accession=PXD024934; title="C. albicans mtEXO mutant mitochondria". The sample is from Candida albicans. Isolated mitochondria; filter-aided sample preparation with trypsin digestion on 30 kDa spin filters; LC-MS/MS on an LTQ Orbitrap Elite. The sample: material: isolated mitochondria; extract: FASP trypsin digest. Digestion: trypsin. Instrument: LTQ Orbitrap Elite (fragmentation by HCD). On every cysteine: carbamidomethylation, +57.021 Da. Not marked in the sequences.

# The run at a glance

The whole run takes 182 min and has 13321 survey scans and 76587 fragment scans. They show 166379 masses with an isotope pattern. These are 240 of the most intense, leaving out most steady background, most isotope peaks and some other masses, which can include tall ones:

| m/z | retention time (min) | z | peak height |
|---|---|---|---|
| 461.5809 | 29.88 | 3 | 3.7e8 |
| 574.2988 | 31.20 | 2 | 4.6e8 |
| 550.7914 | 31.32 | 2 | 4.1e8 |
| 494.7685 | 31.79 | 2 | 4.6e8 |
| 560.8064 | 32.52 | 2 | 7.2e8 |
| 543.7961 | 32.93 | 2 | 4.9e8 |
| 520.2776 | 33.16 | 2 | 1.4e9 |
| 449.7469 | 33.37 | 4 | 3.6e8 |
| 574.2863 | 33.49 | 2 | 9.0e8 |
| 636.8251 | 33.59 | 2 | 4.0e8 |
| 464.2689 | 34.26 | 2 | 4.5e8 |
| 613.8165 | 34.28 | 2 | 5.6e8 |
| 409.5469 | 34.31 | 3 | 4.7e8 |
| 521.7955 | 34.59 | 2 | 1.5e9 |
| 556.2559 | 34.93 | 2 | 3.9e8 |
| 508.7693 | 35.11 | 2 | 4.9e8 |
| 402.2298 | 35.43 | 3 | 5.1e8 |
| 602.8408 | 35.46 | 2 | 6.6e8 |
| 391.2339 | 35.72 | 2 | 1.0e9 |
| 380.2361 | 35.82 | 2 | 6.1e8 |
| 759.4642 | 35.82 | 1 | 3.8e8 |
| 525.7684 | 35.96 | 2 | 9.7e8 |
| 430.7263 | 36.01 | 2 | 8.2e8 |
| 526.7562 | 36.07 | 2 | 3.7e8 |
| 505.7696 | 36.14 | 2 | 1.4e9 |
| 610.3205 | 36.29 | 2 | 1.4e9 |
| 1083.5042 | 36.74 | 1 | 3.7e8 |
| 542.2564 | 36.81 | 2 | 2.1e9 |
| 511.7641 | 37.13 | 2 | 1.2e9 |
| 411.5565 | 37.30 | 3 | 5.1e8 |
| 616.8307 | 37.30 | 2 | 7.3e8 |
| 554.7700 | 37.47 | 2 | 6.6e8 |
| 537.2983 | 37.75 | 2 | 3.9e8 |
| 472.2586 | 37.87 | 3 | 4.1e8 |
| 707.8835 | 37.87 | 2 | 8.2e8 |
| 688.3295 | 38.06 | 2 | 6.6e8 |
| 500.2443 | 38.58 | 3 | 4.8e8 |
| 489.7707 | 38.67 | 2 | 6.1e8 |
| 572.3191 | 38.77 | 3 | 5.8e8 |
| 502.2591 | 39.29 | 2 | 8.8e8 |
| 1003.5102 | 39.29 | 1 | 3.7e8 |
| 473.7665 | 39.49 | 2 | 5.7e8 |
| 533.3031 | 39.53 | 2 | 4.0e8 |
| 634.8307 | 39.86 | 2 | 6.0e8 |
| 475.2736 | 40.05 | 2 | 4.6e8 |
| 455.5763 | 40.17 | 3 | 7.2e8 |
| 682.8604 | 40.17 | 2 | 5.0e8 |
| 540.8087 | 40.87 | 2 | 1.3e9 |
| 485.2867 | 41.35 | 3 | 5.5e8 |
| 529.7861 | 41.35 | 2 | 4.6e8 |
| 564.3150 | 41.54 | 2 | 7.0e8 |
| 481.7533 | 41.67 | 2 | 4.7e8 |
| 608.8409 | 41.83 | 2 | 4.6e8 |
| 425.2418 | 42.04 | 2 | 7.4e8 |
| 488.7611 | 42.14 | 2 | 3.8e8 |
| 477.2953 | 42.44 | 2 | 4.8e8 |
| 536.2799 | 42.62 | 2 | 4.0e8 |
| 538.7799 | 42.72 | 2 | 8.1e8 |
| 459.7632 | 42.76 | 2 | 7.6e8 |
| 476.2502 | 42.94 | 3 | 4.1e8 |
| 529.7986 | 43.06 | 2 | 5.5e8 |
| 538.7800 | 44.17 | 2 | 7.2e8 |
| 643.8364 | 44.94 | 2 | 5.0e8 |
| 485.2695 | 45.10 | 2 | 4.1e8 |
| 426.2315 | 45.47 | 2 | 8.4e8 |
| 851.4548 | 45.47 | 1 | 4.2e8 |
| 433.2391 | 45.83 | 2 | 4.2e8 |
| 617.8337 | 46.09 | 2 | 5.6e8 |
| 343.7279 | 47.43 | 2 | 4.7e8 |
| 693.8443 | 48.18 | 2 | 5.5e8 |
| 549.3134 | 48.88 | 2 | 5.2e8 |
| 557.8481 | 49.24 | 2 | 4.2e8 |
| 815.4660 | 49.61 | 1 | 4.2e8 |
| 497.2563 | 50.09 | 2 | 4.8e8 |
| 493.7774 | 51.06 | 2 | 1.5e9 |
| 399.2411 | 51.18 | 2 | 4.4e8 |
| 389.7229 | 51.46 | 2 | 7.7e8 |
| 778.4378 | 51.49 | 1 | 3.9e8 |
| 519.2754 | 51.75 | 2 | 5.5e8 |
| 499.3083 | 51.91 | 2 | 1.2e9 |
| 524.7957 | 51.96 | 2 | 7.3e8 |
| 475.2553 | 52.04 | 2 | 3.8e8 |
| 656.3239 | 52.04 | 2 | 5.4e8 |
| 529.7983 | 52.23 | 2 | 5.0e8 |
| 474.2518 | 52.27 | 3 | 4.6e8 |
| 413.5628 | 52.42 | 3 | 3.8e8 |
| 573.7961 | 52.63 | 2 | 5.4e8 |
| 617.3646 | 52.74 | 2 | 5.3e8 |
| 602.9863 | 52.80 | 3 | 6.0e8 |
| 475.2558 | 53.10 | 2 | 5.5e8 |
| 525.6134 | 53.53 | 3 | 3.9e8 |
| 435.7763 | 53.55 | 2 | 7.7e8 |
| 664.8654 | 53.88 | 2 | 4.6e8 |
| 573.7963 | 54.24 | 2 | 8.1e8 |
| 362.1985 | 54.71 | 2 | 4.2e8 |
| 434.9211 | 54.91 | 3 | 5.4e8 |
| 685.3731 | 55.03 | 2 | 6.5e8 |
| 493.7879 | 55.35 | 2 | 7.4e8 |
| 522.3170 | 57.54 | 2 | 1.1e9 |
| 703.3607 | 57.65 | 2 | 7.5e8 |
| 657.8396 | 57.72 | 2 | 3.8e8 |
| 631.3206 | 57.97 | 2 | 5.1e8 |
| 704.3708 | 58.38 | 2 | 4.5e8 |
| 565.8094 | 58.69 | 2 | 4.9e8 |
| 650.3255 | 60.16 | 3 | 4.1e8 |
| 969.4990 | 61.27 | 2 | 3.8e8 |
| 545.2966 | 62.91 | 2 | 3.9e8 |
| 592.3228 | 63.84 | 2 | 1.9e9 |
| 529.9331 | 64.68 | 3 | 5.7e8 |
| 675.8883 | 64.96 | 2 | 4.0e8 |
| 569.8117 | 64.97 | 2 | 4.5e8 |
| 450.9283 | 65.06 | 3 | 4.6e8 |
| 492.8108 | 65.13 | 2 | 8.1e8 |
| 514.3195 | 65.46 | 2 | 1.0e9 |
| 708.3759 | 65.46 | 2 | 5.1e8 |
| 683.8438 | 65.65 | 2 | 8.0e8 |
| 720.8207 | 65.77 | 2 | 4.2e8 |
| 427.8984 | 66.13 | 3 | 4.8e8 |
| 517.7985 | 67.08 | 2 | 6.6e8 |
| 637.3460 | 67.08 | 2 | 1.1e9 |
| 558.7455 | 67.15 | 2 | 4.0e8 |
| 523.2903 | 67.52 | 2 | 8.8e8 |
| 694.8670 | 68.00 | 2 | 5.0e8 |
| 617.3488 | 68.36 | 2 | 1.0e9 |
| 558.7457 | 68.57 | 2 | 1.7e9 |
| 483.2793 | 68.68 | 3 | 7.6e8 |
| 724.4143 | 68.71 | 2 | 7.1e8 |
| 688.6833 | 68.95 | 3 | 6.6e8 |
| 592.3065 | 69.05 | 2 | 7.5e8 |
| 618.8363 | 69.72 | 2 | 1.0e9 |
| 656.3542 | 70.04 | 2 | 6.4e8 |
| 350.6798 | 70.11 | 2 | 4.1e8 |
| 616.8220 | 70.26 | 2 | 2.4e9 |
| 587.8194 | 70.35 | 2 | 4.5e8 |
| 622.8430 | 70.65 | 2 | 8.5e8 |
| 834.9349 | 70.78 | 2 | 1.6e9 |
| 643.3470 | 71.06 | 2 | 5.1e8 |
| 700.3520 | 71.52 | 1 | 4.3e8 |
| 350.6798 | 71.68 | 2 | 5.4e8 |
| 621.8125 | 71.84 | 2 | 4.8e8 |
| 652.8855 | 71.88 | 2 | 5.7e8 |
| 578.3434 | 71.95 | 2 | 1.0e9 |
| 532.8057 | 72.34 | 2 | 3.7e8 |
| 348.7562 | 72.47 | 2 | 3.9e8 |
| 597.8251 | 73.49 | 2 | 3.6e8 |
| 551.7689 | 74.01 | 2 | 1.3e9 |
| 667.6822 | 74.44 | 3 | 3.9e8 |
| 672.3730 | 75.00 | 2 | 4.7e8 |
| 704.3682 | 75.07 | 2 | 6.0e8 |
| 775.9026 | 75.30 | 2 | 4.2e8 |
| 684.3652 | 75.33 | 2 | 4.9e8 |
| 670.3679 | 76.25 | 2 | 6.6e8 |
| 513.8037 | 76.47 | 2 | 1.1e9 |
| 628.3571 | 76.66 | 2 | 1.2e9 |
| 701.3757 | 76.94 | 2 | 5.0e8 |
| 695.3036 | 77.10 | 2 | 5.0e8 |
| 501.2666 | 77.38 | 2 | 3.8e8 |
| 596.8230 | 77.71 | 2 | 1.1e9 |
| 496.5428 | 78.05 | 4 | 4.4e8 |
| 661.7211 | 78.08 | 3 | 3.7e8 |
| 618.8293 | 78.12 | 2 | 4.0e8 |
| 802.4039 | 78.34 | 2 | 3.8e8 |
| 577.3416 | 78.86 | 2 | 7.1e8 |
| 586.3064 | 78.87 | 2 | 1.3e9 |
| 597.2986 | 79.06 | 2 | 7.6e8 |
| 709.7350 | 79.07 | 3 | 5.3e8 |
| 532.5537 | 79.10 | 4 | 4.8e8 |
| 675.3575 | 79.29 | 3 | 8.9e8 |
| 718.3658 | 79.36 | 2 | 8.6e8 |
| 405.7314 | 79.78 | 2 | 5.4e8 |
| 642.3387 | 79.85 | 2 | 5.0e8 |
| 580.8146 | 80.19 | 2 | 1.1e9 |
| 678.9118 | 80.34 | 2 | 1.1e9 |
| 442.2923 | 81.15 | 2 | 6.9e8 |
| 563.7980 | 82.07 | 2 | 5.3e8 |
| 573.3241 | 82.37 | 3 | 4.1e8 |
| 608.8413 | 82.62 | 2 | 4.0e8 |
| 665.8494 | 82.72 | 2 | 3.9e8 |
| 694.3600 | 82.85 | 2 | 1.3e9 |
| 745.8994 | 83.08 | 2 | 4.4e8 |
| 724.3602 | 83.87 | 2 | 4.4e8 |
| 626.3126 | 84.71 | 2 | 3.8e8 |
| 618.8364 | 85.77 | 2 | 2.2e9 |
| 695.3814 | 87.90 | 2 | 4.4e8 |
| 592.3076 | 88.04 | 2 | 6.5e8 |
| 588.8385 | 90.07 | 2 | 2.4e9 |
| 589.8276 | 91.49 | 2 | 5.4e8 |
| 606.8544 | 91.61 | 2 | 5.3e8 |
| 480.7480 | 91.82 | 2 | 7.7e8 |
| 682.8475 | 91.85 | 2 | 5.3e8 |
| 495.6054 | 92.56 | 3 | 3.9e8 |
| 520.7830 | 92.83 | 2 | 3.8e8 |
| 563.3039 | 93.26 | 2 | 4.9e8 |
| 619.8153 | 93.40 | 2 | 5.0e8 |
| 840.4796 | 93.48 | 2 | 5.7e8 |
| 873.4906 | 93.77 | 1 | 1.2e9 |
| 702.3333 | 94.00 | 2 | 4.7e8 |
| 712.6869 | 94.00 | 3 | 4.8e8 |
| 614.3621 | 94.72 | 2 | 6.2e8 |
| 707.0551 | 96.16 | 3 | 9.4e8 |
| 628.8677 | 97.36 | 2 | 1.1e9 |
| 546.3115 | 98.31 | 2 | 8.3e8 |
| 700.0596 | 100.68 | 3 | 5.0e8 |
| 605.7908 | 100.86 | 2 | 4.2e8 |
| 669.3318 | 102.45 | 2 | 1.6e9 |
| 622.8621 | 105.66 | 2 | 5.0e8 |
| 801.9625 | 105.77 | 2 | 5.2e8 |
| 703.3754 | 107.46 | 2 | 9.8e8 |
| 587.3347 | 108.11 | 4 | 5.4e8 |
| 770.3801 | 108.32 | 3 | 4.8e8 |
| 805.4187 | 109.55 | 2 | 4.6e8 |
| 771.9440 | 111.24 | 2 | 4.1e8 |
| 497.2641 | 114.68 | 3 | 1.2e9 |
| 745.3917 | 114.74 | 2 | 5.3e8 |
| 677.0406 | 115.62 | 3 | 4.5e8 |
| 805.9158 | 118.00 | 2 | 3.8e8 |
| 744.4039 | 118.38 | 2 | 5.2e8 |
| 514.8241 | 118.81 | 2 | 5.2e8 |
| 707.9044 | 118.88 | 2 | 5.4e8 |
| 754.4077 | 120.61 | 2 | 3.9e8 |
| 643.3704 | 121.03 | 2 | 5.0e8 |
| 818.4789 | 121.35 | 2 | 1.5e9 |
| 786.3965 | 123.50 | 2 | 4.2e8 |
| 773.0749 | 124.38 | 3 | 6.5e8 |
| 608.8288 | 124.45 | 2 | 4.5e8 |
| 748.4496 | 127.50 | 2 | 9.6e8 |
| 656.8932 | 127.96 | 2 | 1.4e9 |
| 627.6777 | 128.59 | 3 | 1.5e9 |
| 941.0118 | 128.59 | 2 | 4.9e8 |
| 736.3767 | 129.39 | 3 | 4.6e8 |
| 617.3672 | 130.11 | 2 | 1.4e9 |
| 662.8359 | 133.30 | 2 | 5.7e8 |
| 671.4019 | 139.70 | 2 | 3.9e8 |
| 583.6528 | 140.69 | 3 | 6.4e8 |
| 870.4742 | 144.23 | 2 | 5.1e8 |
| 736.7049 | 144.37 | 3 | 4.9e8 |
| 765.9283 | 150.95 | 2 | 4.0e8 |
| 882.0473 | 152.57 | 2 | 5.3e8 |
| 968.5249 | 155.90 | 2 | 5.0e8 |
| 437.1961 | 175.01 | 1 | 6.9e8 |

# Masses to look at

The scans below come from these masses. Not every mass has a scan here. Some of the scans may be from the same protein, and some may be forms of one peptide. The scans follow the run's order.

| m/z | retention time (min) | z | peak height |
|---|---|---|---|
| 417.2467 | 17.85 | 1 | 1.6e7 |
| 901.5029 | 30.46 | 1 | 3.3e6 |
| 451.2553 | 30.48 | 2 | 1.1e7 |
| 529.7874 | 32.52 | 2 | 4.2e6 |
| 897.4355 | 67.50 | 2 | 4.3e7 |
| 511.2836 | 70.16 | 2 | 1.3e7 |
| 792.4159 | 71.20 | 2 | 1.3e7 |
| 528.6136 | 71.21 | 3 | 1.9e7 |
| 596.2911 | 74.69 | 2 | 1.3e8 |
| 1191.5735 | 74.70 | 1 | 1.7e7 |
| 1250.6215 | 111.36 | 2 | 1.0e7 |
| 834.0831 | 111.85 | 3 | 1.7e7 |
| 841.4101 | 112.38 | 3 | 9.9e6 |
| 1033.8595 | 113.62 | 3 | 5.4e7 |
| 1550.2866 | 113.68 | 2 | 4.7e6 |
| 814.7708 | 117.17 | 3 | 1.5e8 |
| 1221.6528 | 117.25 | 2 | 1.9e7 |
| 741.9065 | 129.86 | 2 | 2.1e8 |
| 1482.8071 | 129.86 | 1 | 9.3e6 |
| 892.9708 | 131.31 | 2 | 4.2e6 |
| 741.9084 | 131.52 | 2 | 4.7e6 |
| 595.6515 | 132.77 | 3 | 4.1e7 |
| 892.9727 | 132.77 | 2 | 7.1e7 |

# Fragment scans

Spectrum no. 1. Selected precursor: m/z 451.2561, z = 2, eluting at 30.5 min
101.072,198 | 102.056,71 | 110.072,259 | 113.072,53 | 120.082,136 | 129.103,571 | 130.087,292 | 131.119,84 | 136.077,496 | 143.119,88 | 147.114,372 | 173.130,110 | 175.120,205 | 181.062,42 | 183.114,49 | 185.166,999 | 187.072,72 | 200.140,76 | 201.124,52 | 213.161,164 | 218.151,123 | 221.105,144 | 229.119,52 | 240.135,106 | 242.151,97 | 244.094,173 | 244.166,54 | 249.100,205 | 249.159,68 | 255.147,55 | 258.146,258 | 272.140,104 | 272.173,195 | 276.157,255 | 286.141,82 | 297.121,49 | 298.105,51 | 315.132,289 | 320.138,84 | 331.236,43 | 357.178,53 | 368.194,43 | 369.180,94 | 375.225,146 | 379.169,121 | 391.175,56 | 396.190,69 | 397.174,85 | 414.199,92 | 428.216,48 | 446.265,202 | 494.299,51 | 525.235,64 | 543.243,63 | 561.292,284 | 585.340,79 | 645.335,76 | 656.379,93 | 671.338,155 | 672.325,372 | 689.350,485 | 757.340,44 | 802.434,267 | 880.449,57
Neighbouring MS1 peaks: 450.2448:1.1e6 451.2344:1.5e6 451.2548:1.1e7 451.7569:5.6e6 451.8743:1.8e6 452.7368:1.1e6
Marked peaks: 101.072 is imm(Q) | 102.056 is imm(E) | 129.103 is y1-H2O | 130.087 is y1-NH3 | 147.114 is y1 | 185.166 is a2 | 187.072 is DA internal | 201.124 is VE-CO internal | 213.161 is b2 | 229.119 is VE internal | 242.151 is LQ internal | 244.094 is QD internal | 258.146 is y2-H2O | 272.140 is y5-H2O++ | 276.157 is y2 | 286.141 is DAV internal | 315.132 is QDA internal | 357.178 is LQD internal | 375.225 is y3 | 414.199 is QDAV internal | 428.216 is LQDA internal | 446.265 is y4 | 561.292 is y5 | 671.338 is y6-H2O | 672.325 is y6-NH3 | 689.350 is y6 | 802.434 is y7
Assignment: VLQDAVEK
Confidence in the match: 0.99
Source protein: 2-dehydropantolactone reductase (CAALFM_C306860CA, Q5ADM5)

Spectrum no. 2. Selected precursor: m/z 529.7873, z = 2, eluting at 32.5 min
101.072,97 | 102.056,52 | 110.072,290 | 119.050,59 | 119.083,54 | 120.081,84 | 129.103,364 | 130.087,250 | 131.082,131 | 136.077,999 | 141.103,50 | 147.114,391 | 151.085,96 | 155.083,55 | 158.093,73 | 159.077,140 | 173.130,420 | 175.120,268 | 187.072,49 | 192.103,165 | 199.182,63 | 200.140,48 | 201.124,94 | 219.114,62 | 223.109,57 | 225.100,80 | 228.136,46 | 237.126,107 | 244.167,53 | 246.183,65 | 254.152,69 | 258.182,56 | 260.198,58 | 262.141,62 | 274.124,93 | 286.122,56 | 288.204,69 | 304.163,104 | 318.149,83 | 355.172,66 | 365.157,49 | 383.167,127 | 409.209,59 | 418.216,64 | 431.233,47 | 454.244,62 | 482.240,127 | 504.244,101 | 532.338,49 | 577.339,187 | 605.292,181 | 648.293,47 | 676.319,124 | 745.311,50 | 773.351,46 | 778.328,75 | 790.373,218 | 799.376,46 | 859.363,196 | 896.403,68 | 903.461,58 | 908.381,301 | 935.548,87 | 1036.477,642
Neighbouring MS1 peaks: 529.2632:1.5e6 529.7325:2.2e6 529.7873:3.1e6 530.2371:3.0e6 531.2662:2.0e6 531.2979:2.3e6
Marked peaks: 110.072 is imm(H) | 129.103 is y1-H2O | 130.087 is y1-NH3 | 131.082 is a2 | 136.077 is imm(Y) | 147.114 is y1 | 159.077 is b2 | 254.152 is VPG internal | 260.198 is y2 | 318.149 is PGY internal | 355.172 is a4 | 365.157 is b4-H2O | 383.167 is b4 | 431.233 is PGYI internal | 454.244 is a5 | 482.240 is b5 | 577.339 is y5 | 799.376 is b8
Assignment: SASHVPGYIK
Confidence in the match: 0.99
Source protein: Trp99p (TRP99, A0A1D8PDN3)

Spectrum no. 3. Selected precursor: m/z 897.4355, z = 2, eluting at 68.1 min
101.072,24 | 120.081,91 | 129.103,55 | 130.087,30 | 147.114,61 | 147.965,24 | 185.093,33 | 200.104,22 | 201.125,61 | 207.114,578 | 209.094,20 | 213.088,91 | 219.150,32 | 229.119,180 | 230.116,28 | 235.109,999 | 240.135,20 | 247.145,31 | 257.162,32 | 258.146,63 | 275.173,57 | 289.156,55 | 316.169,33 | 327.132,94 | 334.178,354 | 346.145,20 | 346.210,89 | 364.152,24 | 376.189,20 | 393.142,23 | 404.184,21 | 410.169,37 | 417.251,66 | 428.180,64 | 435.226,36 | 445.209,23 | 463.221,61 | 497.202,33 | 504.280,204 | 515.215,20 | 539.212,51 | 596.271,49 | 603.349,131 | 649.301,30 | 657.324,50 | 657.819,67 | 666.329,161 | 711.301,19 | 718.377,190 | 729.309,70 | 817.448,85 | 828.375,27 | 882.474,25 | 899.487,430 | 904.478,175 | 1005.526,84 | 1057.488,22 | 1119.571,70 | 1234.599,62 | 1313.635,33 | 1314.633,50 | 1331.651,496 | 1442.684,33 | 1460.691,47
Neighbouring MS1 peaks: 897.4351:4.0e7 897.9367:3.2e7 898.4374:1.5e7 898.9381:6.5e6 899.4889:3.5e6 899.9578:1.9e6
Marked peaks: 101.072 is imm(Q) | 120.081 is imm(F) | 129.103 is y1-H2O | 130.087 is y1-NH3 | 147.114 is y1 | 185.093 is PD-CO internal | 200.104 is AQ internal | 201.125 is VE-CO internal | 207.114 is a2 | 213.088 is PD internal | 219.150 is FV-CO internal | 229.119 is VE internal | 230.116 is SAA internal | 235.109 is b2 | 247.145 is FV internal | 257.162 is y2-H2O | 258.146 is y2-NH3 | 275.173 is y2 | 316.169 is b3-H2O | 327.132 is PDN internal | 334.178 is b3 | 346.210 is y3 | 376.189 is FVE internal | 417.251 is y4 | 428.180 is PDNT internal | 435.226 is a4 | 445.209 is b4-H2O | 463.221 is b4 | 504.280 is y5 | 515.215 is PDNTS internal | 603.349 is y6 | 657.324 is y13-H2O++ | 657.819 is y13-NH3++ | 666.329 is y13++ | 718.377 is y7 | 817.448 is y8 | 904.478 is y9 | 1005.526 is y10 | 1119.571 is y11 | 1234.599 is y12 | 1313.635 is y13-H2O | 1314.633 is y13-NH3 | 1331.651 is y13 | 1442.684 is y14-H2O | 1460.691 is y14
Assignment: SFVEPDNTSVDVSAAQK
Confidence in the match: 0.99
Source protein: Trp99p (TRP99, A0A1D8PDN3)

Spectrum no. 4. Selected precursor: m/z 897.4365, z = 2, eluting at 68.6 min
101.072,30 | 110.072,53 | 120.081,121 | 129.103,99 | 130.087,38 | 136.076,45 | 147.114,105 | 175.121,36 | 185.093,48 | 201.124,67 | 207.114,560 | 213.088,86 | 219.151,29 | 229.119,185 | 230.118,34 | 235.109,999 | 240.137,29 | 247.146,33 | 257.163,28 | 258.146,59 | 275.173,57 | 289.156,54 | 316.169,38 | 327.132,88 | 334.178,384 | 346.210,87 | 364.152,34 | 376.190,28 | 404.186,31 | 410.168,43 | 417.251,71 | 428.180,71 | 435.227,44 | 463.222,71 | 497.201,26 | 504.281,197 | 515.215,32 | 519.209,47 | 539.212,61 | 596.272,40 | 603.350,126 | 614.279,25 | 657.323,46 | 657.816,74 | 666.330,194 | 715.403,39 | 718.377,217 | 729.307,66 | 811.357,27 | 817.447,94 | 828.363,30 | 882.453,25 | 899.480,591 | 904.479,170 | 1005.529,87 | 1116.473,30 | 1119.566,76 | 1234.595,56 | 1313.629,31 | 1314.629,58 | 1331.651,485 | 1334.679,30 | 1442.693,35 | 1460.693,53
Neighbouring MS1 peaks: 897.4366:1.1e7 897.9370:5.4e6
Same precursor as scan 3. Shared peaks include scan 3's y8, y9, y10, y11, y12, y13, y13++ and y14.
Marked peaks: 101.072 is imm(Q) | 120.081 is imm(F) | 129.103 is y1-H2O | 130.087 is y1-NH3 | 147.114 is y1 | 185.093 is PD-CO internal | 201.124 is VE-CO internal | 207.114 is a2 | 213.088 is PD internal | 219.151 is FV-CO internal | 229.119 is VE internal | 235.109 is b2 | 247.146 is FV internal | 257.163 is y2-H2O | 258.146 is y2-NH3 | 275.173 is y2 | 316.169 is b3-H2O | 327.132 is PDN internal | 334.178 is b3 | 346.210 is y3 | 376.190 is FVE internal | 417.251 is y4 | 428.180 is PDNT internal | 435.227 is a4 | 463.222 is b4 | 504.281 is y5 | 515.215 is PDNTS internal | 603.350 is y6 | 614.279 is PDNTSV internal | 657.323 is y13-H2O++ | 657.816 is y13-NH3++ | 666.330 is y13++ | 718.377 is y7 | 817.447 is y8 | 904.479 is y9 | 1005.529 is y10 | 1119.566 is y11 | 1234.595 is y12 | 1313.629 is y13-H2O | 1314.629 is y13-NH3 | 1331.651 is y13 | 1442.693 is y14-H2O | 1460.693 is y14
Assignment: SFVEPDNTSVDVSAAQK
Confidence in the match: 0.99
Source protein: Trp99p (TRP99, A0A1D8PDN3)

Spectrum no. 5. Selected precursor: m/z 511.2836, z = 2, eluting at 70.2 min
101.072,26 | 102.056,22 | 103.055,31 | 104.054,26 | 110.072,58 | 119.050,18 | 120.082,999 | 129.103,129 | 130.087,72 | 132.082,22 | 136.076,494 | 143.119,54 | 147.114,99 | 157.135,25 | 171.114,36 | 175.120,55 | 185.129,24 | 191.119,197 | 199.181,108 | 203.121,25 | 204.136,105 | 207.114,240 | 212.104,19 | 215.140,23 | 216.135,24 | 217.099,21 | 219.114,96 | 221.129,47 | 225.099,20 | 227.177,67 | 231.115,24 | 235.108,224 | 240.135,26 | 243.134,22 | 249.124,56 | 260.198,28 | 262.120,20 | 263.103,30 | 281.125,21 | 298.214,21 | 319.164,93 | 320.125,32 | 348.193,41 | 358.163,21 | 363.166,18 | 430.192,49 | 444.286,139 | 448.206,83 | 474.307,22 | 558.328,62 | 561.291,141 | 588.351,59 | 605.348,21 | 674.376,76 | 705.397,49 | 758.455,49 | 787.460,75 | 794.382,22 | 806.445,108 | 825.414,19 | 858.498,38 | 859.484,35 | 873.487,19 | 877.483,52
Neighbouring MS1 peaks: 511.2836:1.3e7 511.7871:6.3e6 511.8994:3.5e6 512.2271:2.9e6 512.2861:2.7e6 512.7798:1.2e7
Marked peaks: 102.056 is imm(E) | 129.103 is y1-H2O | 130.087 is y1-NH3 | 136.076 is imm(Y) | 147.114 is y1 | 204.136 is y2 | 207.114 is a2 | 217.099 is b2-H2O | 235.108 is b2 | 298.214 is ALI internal | 319.164 is y3 | 348.193 is b3 | 358.163 is IED internal | 430.192 is y4-H2O | 448.206 is y4 | 561.291 is y5 | 674.376 is y6 | 787.460 is y7 | 858.498 is y8
Assignment: YALIIEDGK
Confidence in the match: 0.99
Source protein: Trp99p (TRP99, A0A1D8PDN3)

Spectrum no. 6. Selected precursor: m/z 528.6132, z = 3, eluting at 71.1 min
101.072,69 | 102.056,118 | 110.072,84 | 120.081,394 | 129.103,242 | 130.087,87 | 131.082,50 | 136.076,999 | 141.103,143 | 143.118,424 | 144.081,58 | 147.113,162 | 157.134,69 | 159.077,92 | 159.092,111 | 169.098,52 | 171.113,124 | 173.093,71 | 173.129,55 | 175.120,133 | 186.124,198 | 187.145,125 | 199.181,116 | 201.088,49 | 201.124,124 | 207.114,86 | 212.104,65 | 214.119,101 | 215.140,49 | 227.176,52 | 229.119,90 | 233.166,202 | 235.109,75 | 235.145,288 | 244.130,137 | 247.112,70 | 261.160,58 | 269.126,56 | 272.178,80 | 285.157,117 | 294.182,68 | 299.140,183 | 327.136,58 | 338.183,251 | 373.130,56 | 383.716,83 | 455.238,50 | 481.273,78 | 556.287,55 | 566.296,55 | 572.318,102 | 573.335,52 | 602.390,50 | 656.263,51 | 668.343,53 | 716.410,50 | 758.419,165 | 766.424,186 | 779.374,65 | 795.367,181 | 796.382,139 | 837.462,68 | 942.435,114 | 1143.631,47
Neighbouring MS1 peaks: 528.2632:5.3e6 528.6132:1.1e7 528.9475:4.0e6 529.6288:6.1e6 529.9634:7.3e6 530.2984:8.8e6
Marked peaks: 102.056 is imm(E) | 110.072 is imm(H) | 129.103 is y1-H2O | 130.087 is y1-NH3 | 131.082 is y2++ | 136.076 is imm(Y) | 143.118 is a2 | 147.113 is y1 | 171.113 is b2 | 244.130 is y2-NH3 | 261.160 is y2 | 285.157 is b3 | 383.716 is y7++ | 455.238 is y4 | 556.287 is y5 | 566.296 is b6-H2O | 766.424 is y7 | 837.462 is y8
Assignment: GINVEAYAPLTHGNK
Confidence in the match: 0.99
Source protein: 2-dehydropantolactone reductase (CAALFM_C306860CA, Q5ADM5)

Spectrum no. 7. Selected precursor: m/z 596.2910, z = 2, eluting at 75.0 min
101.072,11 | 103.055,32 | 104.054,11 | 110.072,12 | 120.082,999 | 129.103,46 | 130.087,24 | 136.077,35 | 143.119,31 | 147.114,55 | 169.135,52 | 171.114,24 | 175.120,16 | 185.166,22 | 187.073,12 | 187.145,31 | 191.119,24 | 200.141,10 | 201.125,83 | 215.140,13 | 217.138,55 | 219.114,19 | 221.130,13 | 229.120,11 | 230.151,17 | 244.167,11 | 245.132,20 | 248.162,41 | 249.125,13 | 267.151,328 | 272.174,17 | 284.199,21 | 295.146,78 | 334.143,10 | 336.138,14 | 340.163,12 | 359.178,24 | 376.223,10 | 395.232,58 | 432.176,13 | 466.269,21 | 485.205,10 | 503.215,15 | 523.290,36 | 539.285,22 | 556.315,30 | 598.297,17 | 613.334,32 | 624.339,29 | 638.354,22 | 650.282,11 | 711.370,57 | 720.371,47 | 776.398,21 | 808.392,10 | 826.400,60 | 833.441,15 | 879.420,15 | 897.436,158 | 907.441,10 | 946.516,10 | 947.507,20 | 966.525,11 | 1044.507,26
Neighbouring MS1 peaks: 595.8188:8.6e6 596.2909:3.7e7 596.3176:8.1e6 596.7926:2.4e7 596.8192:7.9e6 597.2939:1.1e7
Marked peaks: 120.082 is imm(F) | 129.103 is y1-H2O | 130.087 is y1-NH3 | 147.114 is y1 | 187.073 is AD internal | 191.119 is FA-CO internal | 219.114 is FA internal | 221.130 is FT-CO internal | 230.151 is y2-H2O | 248.162 is y2 | 249.125 is FT internal | 267.151 is a2 | 295.146 is b2 | 334.143 is FAD internal | 395.232 is y3 | 466.269 is y4 | 523.290 is y5 | 624.339 is y6 | 711.370 is y7 | 808.392 is y8-H2O | 826.400 is y8 | 879.420 is y9-H2O | 897.436 is y9 | 1044.507 is y10
Assignment: FFADSTGAFTK
Confidence in the match: 0.99
Source protein: Trp99p (TRP99, A0A1D8PDN3)

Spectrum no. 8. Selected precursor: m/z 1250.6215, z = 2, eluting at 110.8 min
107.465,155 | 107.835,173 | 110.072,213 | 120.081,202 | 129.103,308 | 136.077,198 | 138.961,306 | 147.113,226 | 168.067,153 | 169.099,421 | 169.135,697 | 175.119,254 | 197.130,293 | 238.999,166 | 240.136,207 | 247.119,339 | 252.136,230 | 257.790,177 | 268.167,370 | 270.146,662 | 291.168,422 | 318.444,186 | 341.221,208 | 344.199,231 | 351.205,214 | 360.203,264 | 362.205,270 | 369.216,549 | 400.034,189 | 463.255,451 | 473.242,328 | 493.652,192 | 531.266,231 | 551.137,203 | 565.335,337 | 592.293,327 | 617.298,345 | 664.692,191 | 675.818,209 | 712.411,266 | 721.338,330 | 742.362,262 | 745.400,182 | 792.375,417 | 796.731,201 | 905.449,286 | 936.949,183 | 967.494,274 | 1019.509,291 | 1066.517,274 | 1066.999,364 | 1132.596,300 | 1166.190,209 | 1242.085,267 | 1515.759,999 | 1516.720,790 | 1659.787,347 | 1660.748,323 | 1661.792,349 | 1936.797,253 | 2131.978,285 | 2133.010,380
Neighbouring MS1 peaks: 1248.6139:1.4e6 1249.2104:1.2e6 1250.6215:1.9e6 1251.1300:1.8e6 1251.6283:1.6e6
Marked peaks: 120.081 is imm(F) | 129.103 is y1-H2O | 147.113 is y1 | 169.099 is PA internal | 169.135 is a2 | 197.130 is b2 | 252.136 is PAT-H2O internal | 268.167 is b3 | 270.146 is PAT internal | 291.168 is y3 | 341.221 is a4 | 344.199 is y4-H2O | 351.205 is b4-H2O | 362.205 is y4 | 369.216 is b4 | 463.255 is y5 | 473.242 is PVFE internal | 565.335 is b6 | 592.293 is y6 | 617.298 is PVFEGS internal | 712.411 is b7 | 721.338 is y7 | 792.375 is y8 | 905.449 is y9 | 967.494 is b10-H2O | 1019.509 is y10 | 1066.517 is y21++ | 1132.596 is y11 | 1242.085 is p-NH3++ | 1659.787 is y17
Assignment: VPATPVFEGSPGNDINLAEETASGK
Confidence in the match: 0.99
Source protein: Trp99p (TRP99, A0A1D8PDN3)

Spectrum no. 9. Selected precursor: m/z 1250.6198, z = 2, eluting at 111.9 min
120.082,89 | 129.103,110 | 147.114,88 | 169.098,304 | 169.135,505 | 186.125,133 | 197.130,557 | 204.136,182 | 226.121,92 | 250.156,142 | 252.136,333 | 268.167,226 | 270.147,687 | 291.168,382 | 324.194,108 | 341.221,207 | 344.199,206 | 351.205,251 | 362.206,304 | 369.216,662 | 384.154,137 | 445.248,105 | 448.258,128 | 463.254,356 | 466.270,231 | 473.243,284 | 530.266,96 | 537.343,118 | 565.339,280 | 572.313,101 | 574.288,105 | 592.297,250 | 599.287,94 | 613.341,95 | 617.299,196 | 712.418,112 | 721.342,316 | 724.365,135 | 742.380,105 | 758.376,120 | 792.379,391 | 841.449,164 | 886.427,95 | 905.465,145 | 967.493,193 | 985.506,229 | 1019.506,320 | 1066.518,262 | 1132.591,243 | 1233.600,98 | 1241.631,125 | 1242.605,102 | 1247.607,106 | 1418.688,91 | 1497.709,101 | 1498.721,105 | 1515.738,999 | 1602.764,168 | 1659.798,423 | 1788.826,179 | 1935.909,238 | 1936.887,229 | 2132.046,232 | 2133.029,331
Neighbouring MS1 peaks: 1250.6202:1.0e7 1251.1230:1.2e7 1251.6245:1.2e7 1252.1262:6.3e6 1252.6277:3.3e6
The same precursor as scan 8. Recurring here: scan 8's y6, y7, y8, y9, y10, y11, y17 and y21++.
Marked peaks: 120.082 is imm(F) | 129.103 is y1-H2O | 147.114 is y1 | 169.098 is PA internal | 169.135 is a2 | 186.125 is y2-H2O | 197.130 is b2 | 204.136 is y2 | 250.156 is b3-H2O | 252.136 is PAT-H2O internal | 268.167 is b3 | 270.147 is PAT internal | 291.168 is y3 | 341.221 is a4 | 344.199 is y4-H2O | 351.205 is b4-H2O | 362.206 is y4 | 369.216 is b4 | 384.154 is PGND internal | 445.248 is y5-H2O | 448.258 is b5-H2O | 463.254 is y5 | 466.270 is b5 | 473.243 is PVFE internal | 530.266 is PVFEG internal | 537.343 is a6 | 565.339 is b6 | 574.288 is y6-H2O | 592.297 is y6 | 613.341 is PATPVF internal | 617.299 is PVFEGS internal | 721.342 is y7 | 758.376 is y15++ | 792.379 is y8 | 841.449 is b8 | 905.465 is y9 | 967.493 is b10-H2O | 985.506 is b10 | 1019.506 is y10 | 1066.518 is y21++ | 1132.591 is y11 | 1418.688 is y14 | 1498.721 is y15-NH3 | 1515.738 is y15 | 1602.764 is y16 | 1659.798 is y17 | 1788.826 is y18 | 1935.909 is y19 | 2132.046 is y21
Assignment: VPATPVFEGSPGNDINLAEETASGK
Confidence in the match: 0.99
Source protein: Trp99p (TRP99, A0A1D8PDN3)

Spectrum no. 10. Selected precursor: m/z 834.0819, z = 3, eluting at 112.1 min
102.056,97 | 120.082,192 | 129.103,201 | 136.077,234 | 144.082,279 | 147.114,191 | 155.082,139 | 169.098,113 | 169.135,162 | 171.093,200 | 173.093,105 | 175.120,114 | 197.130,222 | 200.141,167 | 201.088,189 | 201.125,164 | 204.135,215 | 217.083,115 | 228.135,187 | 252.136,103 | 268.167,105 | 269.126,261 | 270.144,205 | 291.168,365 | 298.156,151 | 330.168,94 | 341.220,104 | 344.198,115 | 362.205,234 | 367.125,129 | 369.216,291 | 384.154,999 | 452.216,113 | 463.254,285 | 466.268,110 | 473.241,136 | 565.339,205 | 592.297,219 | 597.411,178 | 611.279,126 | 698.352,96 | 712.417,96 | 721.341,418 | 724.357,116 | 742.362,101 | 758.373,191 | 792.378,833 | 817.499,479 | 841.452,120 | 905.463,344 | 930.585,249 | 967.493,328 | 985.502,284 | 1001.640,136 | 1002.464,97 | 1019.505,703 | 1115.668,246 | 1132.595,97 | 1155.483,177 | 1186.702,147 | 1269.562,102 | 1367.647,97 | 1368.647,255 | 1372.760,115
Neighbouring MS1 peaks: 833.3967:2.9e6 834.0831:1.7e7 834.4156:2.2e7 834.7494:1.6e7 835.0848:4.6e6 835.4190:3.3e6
The same neutral mass as scan 9, in a different charge state and at about the same time. Shared peaks include that scan's y5, y6, y7, y8, y9, y10, y11 and y15++.
Marked peaks: 102.056 is imm(E) | 120.082 is imm(F) | 129.103 is y1-H2O | 147.114 is y1 | 155.082 is PG internal | 169.098 is PA internal | 169.135 is a2 | 173.093 is y4-NH3++ | 197.130 is b2 | 200.141 is IN-CO internal | 201.088 is AE internal | 204.135 is y2 | 228.135 is IN internal | 252.136 is PAT-H2O internal | 268.167 is b3 | 269.126 is PGN internal | 270.144 is PAT internal | 291.168 is y3 | 341.220 is a4 | 344.198 is y4-H2O | 362.205 is y4 | 369.216 is b4 | 384.154 is PGND internal | 463.254 is y5 | 466.268 is b5 | 473.241 is PVFE internal | 565.339 is b6 | 592.297 is y6 | 611.279 is PGNDIN internal | 721.341 is y7 | 758.373 is y15++ | 792.378 is y8 | 841.452 is b8 | 905.463 is y9 | 967.493 is b10-H2O | 985.502 is b10 | 1019.505 is y10 | 1132.595 is y11 | 1368.647 is b14
Assignment: VPATPVFEGSPGNDINLAEETASGK
Confidence in the match: 0.99
Source protein: Trp99p (TRP99, A0A1D8PDN3)

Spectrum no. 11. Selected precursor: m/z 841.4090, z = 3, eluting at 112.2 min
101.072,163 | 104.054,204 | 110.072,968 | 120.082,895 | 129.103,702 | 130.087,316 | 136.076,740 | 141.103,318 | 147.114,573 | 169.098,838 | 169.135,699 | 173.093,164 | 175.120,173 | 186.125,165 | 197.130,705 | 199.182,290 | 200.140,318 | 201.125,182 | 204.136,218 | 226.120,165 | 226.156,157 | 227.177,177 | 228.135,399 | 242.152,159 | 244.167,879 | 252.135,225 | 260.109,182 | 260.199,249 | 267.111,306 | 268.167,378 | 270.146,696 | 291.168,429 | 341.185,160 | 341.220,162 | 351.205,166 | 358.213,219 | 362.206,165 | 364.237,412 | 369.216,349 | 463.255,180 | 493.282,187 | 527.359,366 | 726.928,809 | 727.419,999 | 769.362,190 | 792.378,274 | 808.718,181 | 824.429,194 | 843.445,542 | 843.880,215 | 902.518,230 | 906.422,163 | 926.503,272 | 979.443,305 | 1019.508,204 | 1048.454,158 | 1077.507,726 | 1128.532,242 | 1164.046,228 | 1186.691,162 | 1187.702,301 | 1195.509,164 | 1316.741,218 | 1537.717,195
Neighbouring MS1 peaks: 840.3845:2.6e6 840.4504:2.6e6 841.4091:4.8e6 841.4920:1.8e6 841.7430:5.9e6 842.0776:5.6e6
Compared with scan 8, the neutral mass is about 21.98 Da heavier. The peaks in common include scan 8's b3, b4, y1, y3, y4, y5, y8 and y10. Shifted by that mass, divided by the ion's charge: scan 8's y21++ to 1077.507.
Marked peaks: 120.082 is imm(F) | 129.103 is y1-H2O | 130.087 is y1-NH3 | 147.114 is y1 | 169.135 is a2 | 173.093 is y4-NH3++ | 186.125 is y2-H2O | 197.130 is b2 | 204.136 is y2 | 252.135 is PAT-H2O internal | 268.167 is b3 | 270.146 is PAT internal | 291.168 is y3 | 341.220 is a4 | 351.205 is b4-H2O | 362.206 is y4 | 369.216 is b4 | 463.255 is y5 | 769.362 is y15++ | 792.378 is y8 | 979.443 is y19++ | 1019.508 is y10 | 1077.507 is y21++ | 1537.717 is y15
Assignment: VPATPVFEGSPGNDINLAEETASGK with a sodium ion in place of a proton (+21.982 Da) (unlocalised)
Confidence in the match: 0.90
Source protein: Trp99p (TRP99, A0A1D8PDN3)

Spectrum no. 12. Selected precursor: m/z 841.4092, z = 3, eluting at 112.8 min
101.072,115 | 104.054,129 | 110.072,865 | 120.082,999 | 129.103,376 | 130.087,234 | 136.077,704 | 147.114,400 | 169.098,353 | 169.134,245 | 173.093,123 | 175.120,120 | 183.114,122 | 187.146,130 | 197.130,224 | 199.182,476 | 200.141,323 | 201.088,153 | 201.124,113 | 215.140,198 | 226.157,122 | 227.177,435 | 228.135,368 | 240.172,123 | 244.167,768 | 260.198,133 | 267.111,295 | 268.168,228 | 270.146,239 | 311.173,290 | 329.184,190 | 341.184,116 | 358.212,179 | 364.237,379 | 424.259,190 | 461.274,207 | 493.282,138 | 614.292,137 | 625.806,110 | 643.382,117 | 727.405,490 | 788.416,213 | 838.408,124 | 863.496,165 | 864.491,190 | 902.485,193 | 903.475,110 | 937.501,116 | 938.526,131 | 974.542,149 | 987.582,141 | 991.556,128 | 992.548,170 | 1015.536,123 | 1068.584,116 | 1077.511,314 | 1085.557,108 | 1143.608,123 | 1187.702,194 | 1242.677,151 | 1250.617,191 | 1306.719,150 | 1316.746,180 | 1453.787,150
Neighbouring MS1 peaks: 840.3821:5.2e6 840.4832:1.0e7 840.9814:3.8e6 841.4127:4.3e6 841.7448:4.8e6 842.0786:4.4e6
Marked peaks: nothing assigned
Assignment: unknown

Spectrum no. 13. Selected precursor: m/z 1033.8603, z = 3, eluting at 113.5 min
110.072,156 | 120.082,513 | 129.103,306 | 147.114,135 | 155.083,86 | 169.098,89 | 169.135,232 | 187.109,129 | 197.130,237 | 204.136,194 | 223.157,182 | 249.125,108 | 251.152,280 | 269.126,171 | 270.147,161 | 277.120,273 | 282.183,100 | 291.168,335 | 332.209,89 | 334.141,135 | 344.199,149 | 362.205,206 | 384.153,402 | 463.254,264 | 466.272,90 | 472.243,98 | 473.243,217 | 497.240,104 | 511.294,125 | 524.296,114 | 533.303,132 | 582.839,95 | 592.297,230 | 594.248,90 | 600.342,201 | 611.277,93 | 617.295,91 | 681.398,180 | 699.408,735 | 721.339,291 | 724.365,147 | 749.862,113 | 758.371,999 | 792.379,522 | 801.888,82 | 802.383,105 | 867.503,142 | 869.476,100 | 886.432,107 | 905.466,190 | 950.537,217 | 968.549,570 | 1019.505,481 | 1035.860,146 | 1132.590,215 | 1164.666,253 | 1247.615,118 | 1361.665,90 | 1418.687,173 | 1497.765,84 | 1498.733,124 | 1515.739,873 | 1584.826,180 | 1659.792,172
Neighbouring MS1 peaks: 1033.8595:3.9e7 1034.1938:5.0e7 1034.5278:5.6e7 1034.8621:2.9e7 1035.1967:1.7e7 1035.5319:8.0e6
Relative to scan 8, the neutral mass is about 599.33 Da heavier. The peaks in common include scan 8's y5, y6, y7, y8, y9, y10, y11 and y17. Moved by the same mass: that scan's b3 to 867.503 (b9 here), b4 to 968.549 (b10 here), b6 to 1164.666 (b12 here).
Marked peaks: 120.082 is imm(F) | 129.103 is y1-H2O | 147.114 is y1 | 155.083 is PG internal | 169.098 is b2-H2O | 169.135 is VP-CO internal | 187.109 is b2 | 197.130 is VP internal | 204.136 is y2 | 249.125 is FE-CO internal | 269.126 is PGN internal | 270.147 is PAT internal | 277.120 is FE internal | 282.183 is b3-H2O | 291.168 is y3 | 334.141 is FEG internal | 344.199 is y4-H2O | 362.205 is y4 | 384.153 is PGND internal | 463.254 is y5 | 466.272 is PATPV internal | 472.243 is b5 | 473.243 is PVFE internal | 497.240 is PGNDI internal | 524.296 is b11-H2O++ | 533.303 is b11++ | 582.839 is b12++ | 592.297 is y6 | 600.342 is b6 | 617.295 is PVFEGS internal | 681.398 is b7-H2O | 699.408 is b7 | 721.339 is y7 | 749.862 is y15-NH3++ | 758.371 is y15++ | 792.379 is y8 | 801.888 is y16++ | 802.383 is y16++ 13C | 867.503 is b9 | 905.466 is y9 | 950.537 is b10-H2O | 968.549 is b10 | 1019.505 is y10 | 1132.590 is y11 | 1164.666 is b12 | 1247.615 is y12 | 1361.665 is y13 | 1418.687 is y14 | 1515.739 is y15 | 1584.826 is b16 | 1659.792 is y17
Assignment: VSIGDKVPATPVFEGSPGNDINLAEETASGK
Confidence in the match: 0.99
Source protein: Trp99p (TRP99, A0A1D8PDN3)

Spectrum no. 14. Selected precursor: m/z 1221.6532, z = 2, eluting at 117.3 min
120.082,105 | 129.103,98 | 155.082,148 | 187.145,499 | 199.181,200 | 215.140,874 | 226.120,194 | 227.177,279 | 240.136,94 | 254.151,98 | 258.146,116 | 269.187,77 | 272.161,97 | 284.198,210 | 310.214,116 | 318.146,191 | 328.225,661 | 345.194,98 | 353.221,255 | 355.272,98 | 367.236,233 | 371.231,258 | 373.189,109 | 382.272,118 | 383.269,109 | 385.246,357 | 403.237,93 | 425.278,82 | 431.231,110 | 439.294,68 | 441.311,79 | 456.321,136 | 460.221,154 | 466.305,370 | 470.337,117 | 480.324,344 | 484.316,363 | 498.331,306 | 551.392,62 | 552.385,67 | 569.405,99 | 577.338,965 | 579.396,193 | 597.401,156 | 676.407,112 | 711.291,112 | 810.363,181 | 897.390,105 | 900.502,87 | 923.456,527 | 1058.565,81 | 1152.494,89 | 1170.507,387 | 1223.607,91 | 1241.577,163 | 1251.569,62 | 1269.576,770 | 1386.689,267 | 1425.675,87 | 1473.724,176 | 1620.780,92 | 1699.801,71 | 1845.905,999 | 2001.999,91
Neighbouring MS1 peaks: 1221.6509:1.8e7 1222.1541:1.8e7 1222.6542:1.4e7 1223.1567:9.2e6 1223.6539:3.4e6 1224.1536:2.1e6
Marked peaks: 120.082 is imm(F) | 129.103 is y1-H2O | 155.082 is PG internal | 187.145 is a2 | 199.181 is IL-CO internal | 215.140 is b2 | 226.120 is PGA internal | 227.177 is IL internal | 254.151 is GVP internal | 284.198 is LIG internal | 310.214 is b3-H2O | 318.146 is PGY internal | 328.225 is b3 | 367.236 is IGVP internal | 373.189 is PGAF internal | 383.269 is LIGV internal | 431.231 is PGYI internal | 441.311 is b4 | 460.221 is PGAFS internal | 470.337 is a5 | 480.324 is b5-H2O | 498.331 is b5 | 569.405 is a6 | 577.338 is y5 | 579.396 is b6-H2O | 597.401 is b6 | 676.407 is y6 | 900.502 is y8 | 923.456 is y18++ | 1058.565 is y10 | 1386.689 is y13 | 1473.724 is y14 | 1620.780 is y15 | 1845.905 is y18 | 2001.999 is y20
Assignment: TILIGVPGAFSPACSASHVPGYIK
Confidence in the match: 0.99
Source protein: Trp99p (TRP99, A0A1D8PDN3)

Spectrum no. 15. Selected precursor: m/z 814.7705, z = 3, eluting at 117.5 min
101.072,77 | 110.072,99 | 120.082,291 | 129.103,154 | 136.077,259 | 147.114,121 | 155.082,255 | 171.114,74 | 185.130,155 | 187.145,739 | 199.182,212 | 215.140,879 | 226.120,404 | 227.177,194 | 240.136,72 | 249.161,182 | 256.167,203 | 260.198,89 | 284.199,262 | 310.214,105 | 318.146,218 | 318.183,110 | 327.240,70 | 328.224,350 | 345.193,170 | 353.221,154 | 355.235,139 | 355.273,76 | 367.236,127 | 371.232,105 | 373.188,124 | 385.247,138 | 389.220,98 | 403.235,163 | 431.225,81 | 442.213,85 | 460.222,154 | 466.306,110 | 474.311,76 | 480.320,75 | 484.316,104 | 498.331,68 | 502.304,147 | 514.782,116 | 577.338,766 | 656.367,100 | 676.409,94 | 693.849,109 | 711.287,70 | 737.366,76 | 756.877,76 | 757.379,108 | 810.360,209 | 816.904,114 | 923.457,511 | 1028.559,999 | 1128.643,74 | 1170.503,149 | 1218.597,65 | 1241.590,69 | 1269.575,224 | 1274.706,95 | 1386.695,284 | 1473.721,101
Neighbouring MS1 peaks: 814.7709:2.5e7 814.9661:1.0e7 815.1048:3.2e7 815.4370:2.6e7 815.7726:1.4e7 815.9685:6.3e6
The same neutral mass as scan 14, in a different charge state and at about the same time. The peaks in common include that scan's b2, b3, b5, y5, y6, y13, y14 and y18++.
Marked peaks: 110.072 is imm(H) | 120.082 is imm(F) | 129.103 is y1-H2O | 136.077 is imm(Y) | 147.114 is y1 | 155.082 is PG internal | 171.114 is IG internal | 187.145 is a2 | 199.182 is IL-CO internal | 215.140 is b2 | 226.120 is PGA internal | 227.177 is IL internal | 260.198 is y2 | 284.199 is LIG internal | 310.214 is b3-H2O | 318.146 is PGY internal | 328.224 is b3 | 367.236 is IGVP internal | 373.188 is PGAF internal | 460.222 is PGAFS internal | 480.320 is b5-H2O | 498.331 is b5 | 577.338 is y5 | 676.409 is y6 | 693.849 is y13++ | 737.366 is y14++ | 923.457 is y18++ | 1218.597 is y11 | 1386.695 is y13 | 1473.721 is y14
Assignment: TILIGVPGAFSPACSASHVPGYIK
Confidence in the match: 0.90
Source protein: Trp99p (TRP99, A0A1D8PDN3)
Apparently also in the isolation window: ALAVFVPPPSLQAYR (2+), giving 185.130 is b2 | 256.167 is b3 | 355.235 is b4 | 502.304 is b5 | 1028.559 is y9

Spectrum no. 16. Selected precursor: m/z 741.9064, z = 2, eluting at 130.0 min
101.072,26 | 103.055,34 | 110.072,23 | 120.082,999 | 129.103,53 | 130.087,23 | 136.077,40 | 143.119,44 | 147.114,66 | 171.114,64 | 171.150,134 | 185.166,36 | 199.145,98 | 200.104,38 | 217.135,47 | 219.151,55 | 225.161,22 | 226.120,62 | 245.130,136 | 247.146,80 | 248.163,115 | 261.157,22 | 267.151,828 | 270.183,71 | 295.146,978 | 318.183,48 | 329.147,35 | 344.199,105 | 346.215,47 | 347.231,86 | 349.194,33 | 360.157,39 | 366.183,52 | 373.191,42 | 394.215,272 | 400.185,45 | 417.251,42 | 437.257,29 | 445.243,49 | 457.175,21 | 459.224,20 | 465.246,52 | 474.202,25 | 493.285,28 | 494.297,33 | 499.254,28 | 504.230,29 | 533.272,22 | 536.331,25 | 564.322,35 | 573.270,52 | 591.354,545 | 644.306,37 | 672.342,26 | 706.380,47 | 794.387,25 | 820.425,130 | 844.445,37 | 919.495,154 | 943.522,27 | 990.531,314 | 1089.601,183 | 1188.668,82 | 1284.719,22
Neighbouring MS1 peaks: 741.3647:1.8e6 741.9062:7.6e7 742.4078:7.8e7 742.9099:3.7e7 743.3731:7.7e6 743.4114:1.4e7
Marked peaks: 120.082 is imm(F) | 129.103 is y1-H2O | 130.087 is y1-NH3 | 143.119 is VA-CO internal | 147.114 is y1 | 171.114 is VA internal | 171.150 is VV-CO internal | 199.145 is VV internal | 217.135 is PF-CO internal | 219.151 is FV-CO internal | 245.130 is PF internal | 247.146 is FV internal | 248.163 is y2 | 267.151 is a2 | 270.183 is VVA internal | 295.146 is b2 | 329.147 is VND internal | 344.199 is PFV internal | 346.215 is FVV internal | 347.231 is y3 | 360.157 is DPF internal | 394.215 is b3 | 400.185 is AVND internal | 417.251 is FVVA internal | 459.224 is DPFV internal | 474.202 is NDPF internal | 493.285 is b4 | 494.297 is y4 | 564.322 is b5 | 591.354 is y5 | 706.380 is y6 | 820.425 is y7 | 919.495 is y8 | 990.531 is y9 | 1089.601 is y10 | 1188.668 is y11
Assignment: FFVVAVNDPFVTK
Confidence in the match: 0.99
Source protein: Trp99p (TRP99, A0A1D8PDN3)

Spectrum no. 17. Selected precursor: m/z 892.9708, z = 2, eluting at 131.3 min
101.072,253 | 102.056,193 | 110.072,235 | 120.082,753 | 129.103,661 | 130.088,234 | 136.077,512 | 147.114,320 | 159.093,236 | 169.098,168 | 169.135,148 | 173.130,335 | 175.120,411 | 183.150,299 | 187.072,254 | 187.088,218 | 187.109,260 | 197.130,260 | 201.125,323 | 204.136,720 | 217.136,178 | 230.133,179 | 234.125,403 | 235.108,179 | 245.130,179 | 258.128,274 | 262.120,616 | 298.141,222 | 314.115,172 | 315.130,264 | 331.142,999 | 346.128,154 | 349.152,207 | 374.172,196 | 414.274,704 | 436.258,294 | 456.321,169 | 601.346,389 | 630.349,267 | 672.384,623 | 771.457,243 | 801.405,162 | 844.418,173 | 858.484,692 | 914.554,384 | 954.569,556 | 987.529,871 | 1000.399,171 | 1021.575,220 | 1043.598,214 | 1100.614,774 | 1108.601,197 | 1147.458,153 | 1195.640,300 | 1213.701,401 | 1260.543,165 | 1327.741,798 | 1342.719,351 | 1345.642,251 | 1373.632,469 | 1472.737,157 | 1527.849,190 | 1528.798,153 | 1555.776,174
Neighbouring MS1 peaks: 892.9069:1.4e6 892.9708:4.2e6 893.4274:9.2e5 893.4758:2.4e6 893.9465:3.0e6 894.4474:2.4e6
Marked peaks: 101.072 is imm(Q) | 102.056 is imm(E) | 159.093 is imm(W) | 175.120 is y1 | 230.133 is a2 | 258.128 is b2 | 315.130 is GEQ internal | 601.346 is y5 | 672.384 is y6 | 771.457 is y7 | 858.484 is y8 | 987.529 is y9 | 1100.614 is y10 | 1213.701 is y11
Assignment: AWGEQLLESVAGQQIR
Confidence in the match: 0.99
Source protein: Trp99p (TRP99, A0A1D8PDN3)

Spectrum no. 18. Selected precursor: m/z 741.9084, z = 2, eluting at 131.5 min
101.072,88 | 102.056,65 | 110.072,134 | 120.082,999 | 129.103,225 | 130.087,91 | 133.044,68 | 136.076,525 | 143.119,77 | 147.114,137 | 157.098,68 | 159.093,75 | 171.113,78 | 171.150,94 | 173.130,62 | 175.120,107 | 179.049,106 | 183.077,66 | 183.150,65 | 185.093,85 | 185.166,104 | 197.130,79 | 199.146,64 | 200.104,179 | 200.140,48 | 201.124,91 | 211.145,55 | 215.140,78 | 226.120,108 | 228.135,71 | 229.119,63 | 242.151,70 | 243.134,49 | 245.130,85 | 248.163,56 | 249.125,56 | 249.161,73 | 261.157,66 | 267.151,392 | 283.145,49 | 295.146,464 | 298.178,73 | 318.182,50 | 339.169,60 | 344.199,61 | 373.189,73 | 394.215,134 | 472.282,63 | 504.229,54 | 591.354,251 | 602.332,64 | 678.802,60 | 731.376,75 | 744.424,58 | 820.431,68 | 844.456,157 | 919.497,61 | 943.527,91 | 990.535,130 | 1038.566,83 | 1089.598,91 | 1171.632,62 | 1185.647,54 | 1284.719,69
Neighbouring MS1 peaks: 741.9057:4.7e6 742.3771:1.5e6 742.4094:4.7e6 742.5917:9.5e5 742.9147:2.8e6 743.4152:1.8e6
Same precursor as scan 16, but 2 min later. The peaks in common include that scan's b3, y1, y2, y5, y7, y8, y9 and y10.
Marked peaks: 120.082 is imm(F) | 129.103 is y1-H2O | 130.087 is y1-NH3 | 147.114 is y1 | 248.163 is y2 | 267.151 is a2 | 295.146 is b2 | 344.199 is PFV internal | 394.215 is b3 | 591.354 is y5 | 820.431 is y7 | 919.497 is y8 | 990.535 is y9 | 1089.598 is y10 | 1171.632 is y11-NH3
Assignment: FFVVAVNDPFVTK
Confidence in the match: 0.99
Source protein: Trp99p (TRP99, A0A1D8PDN3)
Apparently also in the isolation window: AQLDLVIEALNER (2+), giving 175.120 is y1 | 200.104 is b2 | 602.332 is y5 | 731.376 is y6 | 844.456 is y7 | 943.527 is y8 | 1284.719 is y11

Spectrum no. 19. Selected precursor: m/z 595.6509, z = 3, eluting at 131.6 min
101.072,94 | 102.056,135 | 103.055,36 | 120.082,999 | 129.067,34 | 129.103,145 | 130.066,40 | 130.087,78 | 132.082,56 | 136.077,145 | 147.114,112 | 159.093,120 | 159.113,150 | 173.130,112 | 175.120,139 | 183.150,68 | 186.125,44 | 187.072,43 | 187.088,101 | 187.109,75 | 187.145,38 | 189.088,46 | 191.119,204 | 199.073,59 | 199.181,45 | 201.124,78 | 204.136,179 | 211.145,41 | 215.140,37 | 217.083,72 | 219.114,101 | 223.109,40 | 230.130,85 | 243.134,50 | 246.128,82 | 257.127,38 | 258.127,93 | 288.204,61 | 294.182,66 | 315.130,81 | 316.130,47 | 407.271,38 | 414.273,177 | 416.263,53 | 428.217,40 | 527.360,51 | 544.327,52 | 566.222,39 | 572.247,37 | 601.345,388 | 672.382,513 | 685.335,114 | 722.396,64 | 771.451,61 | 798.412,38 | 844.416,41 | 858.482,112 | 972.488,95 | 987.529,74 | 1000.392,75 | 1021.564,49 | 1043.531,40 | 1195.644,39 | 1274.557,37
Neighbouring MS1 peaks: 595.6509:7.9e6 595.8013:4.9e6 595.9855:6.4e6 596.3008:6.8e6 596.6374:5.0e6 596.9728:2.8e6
Same neutral mass as scan 17, in a different charge state and at about the same time. Recurring here: scan 17's b2, y1, y5, y6, y7, y8 and y9.
Marked peaks: 101.072 is imm(Q) | 102.056 is imm(E) | 159.093 is imm(W) | 175.120 is y1 | 230.130 is a2 | 257.127 is AGQ internal | 258.127 is b2 | 288.204 is y2 | 315.130 is GEQ internal | 416.263 is y3 | 428.217 is GEQL internal | 544.327 is y4 | 572.247 is b5 | 601.345 is y5 | 672.382 is y6 | 685.335 is b6 | 771.451 is y7 | 798.412 is b7 | 858.482 is y8 | 987.529 is y9
Assignment: AWGEQLLESVAGQQIR
Confidence in the match: 0.99
Source protein: Trp99p (TRP99, A0A1D8PDN3)

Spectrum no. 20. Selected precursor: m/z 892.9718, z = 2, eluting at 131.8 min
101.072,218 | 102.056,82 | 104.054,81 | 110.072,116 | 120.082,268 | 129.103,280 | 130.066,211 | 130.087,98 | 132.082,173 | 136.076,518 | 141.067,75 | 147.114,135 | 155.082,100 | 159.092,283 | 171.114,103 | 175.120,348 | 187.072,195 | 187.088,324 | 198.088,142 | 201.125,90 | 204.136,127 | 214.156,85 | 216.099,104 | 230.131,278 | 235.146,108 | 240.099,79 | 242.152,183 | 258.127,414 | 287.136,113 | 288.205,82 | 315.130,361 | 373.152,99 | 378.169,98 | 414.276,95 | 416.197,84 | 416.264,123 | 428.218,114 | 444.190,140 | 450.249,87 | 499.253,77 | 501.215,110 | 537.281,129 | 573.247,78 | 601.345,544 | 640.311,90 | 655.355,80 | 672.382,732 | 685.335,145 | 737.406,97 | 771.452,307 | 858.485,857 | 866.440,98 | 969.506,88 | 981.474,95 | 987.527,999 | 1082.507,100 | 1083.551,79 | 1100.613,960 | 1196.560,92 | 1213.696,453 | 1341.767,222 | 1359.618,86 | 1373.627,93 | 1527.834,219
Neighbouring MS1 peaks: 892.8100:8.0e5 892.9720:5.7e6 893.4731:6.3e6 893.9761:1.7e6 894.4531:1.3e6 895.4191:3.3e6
Same neutral mass as scan 19, in a different charge state and at about the same time. The peaks in common include scan 19's y1, y2, y3, y5, y6, y7, y8 and y9.
Marked peaks: 101.072 is imm(Q) | 102.056 is imm(E) | 159.092 is imm(W) | 171.114 is VA internal | 175.120 is y1 | 187.072 is GE internal | 214.156 is QL-CO internal | 230.131 is a2 | 242.152 is QL internal | 258.127 is b2 | 288.205 is y2 | 315.130 is GEQ internal | 373.152 is WGE internal | 416.197 is a4 | 416.264 is y3 | 428.218 is GEQL internal | 444.190 is b4 | 501.215 is WGEQ internal | 601.345 is y5 | 655.355 is y6-NH3 | 672.382 is y6 | 685.335 is b6 | 771.452 is y7 | 858.485 is y8 | 987.527 is y9 | 1100.613 is y10 | 1213.696 is y11 | 1341.767 is y12 | 1527.834 is y14
Assignment: AWGEQLLESVAGQQIR
Confidence in the match: 0.99
Source protein: Trp99p (TRP99, A0A1D8PDN3)

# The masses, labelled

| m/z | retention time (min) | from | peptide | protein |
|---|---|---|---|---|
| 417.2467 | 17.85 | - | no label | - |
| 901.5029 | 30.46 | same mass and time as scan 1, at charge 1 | VLQDAVEK | 2-dehydropantolactone reductase (Q5ADM5) |
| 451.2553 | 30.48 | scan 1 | VLQDAVEK | 2-dehydropantolactone reductase (Q5ADM5) |
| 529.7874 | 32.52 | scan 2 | SASHVPGYIK | TRP99 |
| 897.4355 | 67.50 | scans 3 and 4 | SFVEPDNTSVDVSAAQK | TRP99 |
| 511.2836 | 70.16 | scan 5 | YALIIEDGK | TRP99 |
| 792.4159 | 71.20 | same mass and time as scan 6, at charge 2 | GINVEAYAPLTHGNK | 2-dehydropantolactone reductase (Q5ADM5) |
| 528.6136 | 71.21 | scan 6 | GINVEAYAPLTHGNK | 2-dehydropantolactone reductase (Q5ADM5) |
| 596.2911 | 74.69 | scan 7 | FFADSTGAFTK | TRP99 |
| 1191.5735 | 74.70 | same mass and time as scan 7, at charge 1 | FFADSTGAFTK | TRP99 |
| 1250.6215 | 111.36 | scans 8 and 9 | VPATPVFEGSPGNDINLAEETASGK | TRP99 |
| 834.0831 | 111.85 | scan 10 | VPATPVFEGSPGNDINLAEETASGK | TRP99 |
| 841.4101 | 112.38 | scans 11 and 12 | VPATPVFEGSPGNDINLAEETASGK with a sodium ion in place of a proton (+21.982 Da) (unlocalised) | TRP99 |
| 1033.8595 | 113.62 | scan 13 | VSIGDKVPATPVFEGSPGNDINLAEETASGK | TRP99 |
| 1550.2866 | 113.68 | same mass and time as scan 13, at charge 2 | VSIGDKVPATPVFEGSPGNDINLAEETASGK | TRP99 |
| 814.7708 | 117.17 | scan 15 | TILIGVPGAFSPACSASHVPGYIK | TRP99 |
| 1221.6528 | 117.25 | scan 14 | TILIGVPGAFSPACSASHVPGYIK | TRP99 |
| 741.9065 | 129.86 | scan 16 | FFVVAVNDPFVTK | TRP99 |
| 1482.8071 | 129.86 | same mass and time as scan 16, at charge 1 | FFVVAVNDPFVTK | TRP99 |
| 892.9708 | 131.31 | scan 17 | AWGEQLLESVAGQQIR | TRP99 |
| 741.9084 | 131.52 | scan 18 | FFVVAVNDPFVTK | TRP99 |
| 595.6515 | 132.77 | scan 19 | AWGEQLLESVAGQQIR | TRP99 |
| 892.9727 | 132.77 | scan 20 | AWGEQLLESVAGQQIR | TRP99 |

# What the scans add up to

- Scans 1 and 6: 2 peptides of 2-dehydropantolactone reductase (CAALFM_C306860CA, Q5ADM5). These scans cover residues 130-137 and 188-202 of its 282 residues.
- Scans 2, 3, 4, 5, 7, 8, 9, 10, 11, 13, 14, 15, 16, 17, 18, 19 and 20: 9 peptides of Trp99p (TRP99, A0A1D8PDN3). These scans cover residues 25-79, 92-131, 151-159 and 163-179 of its 184 residues.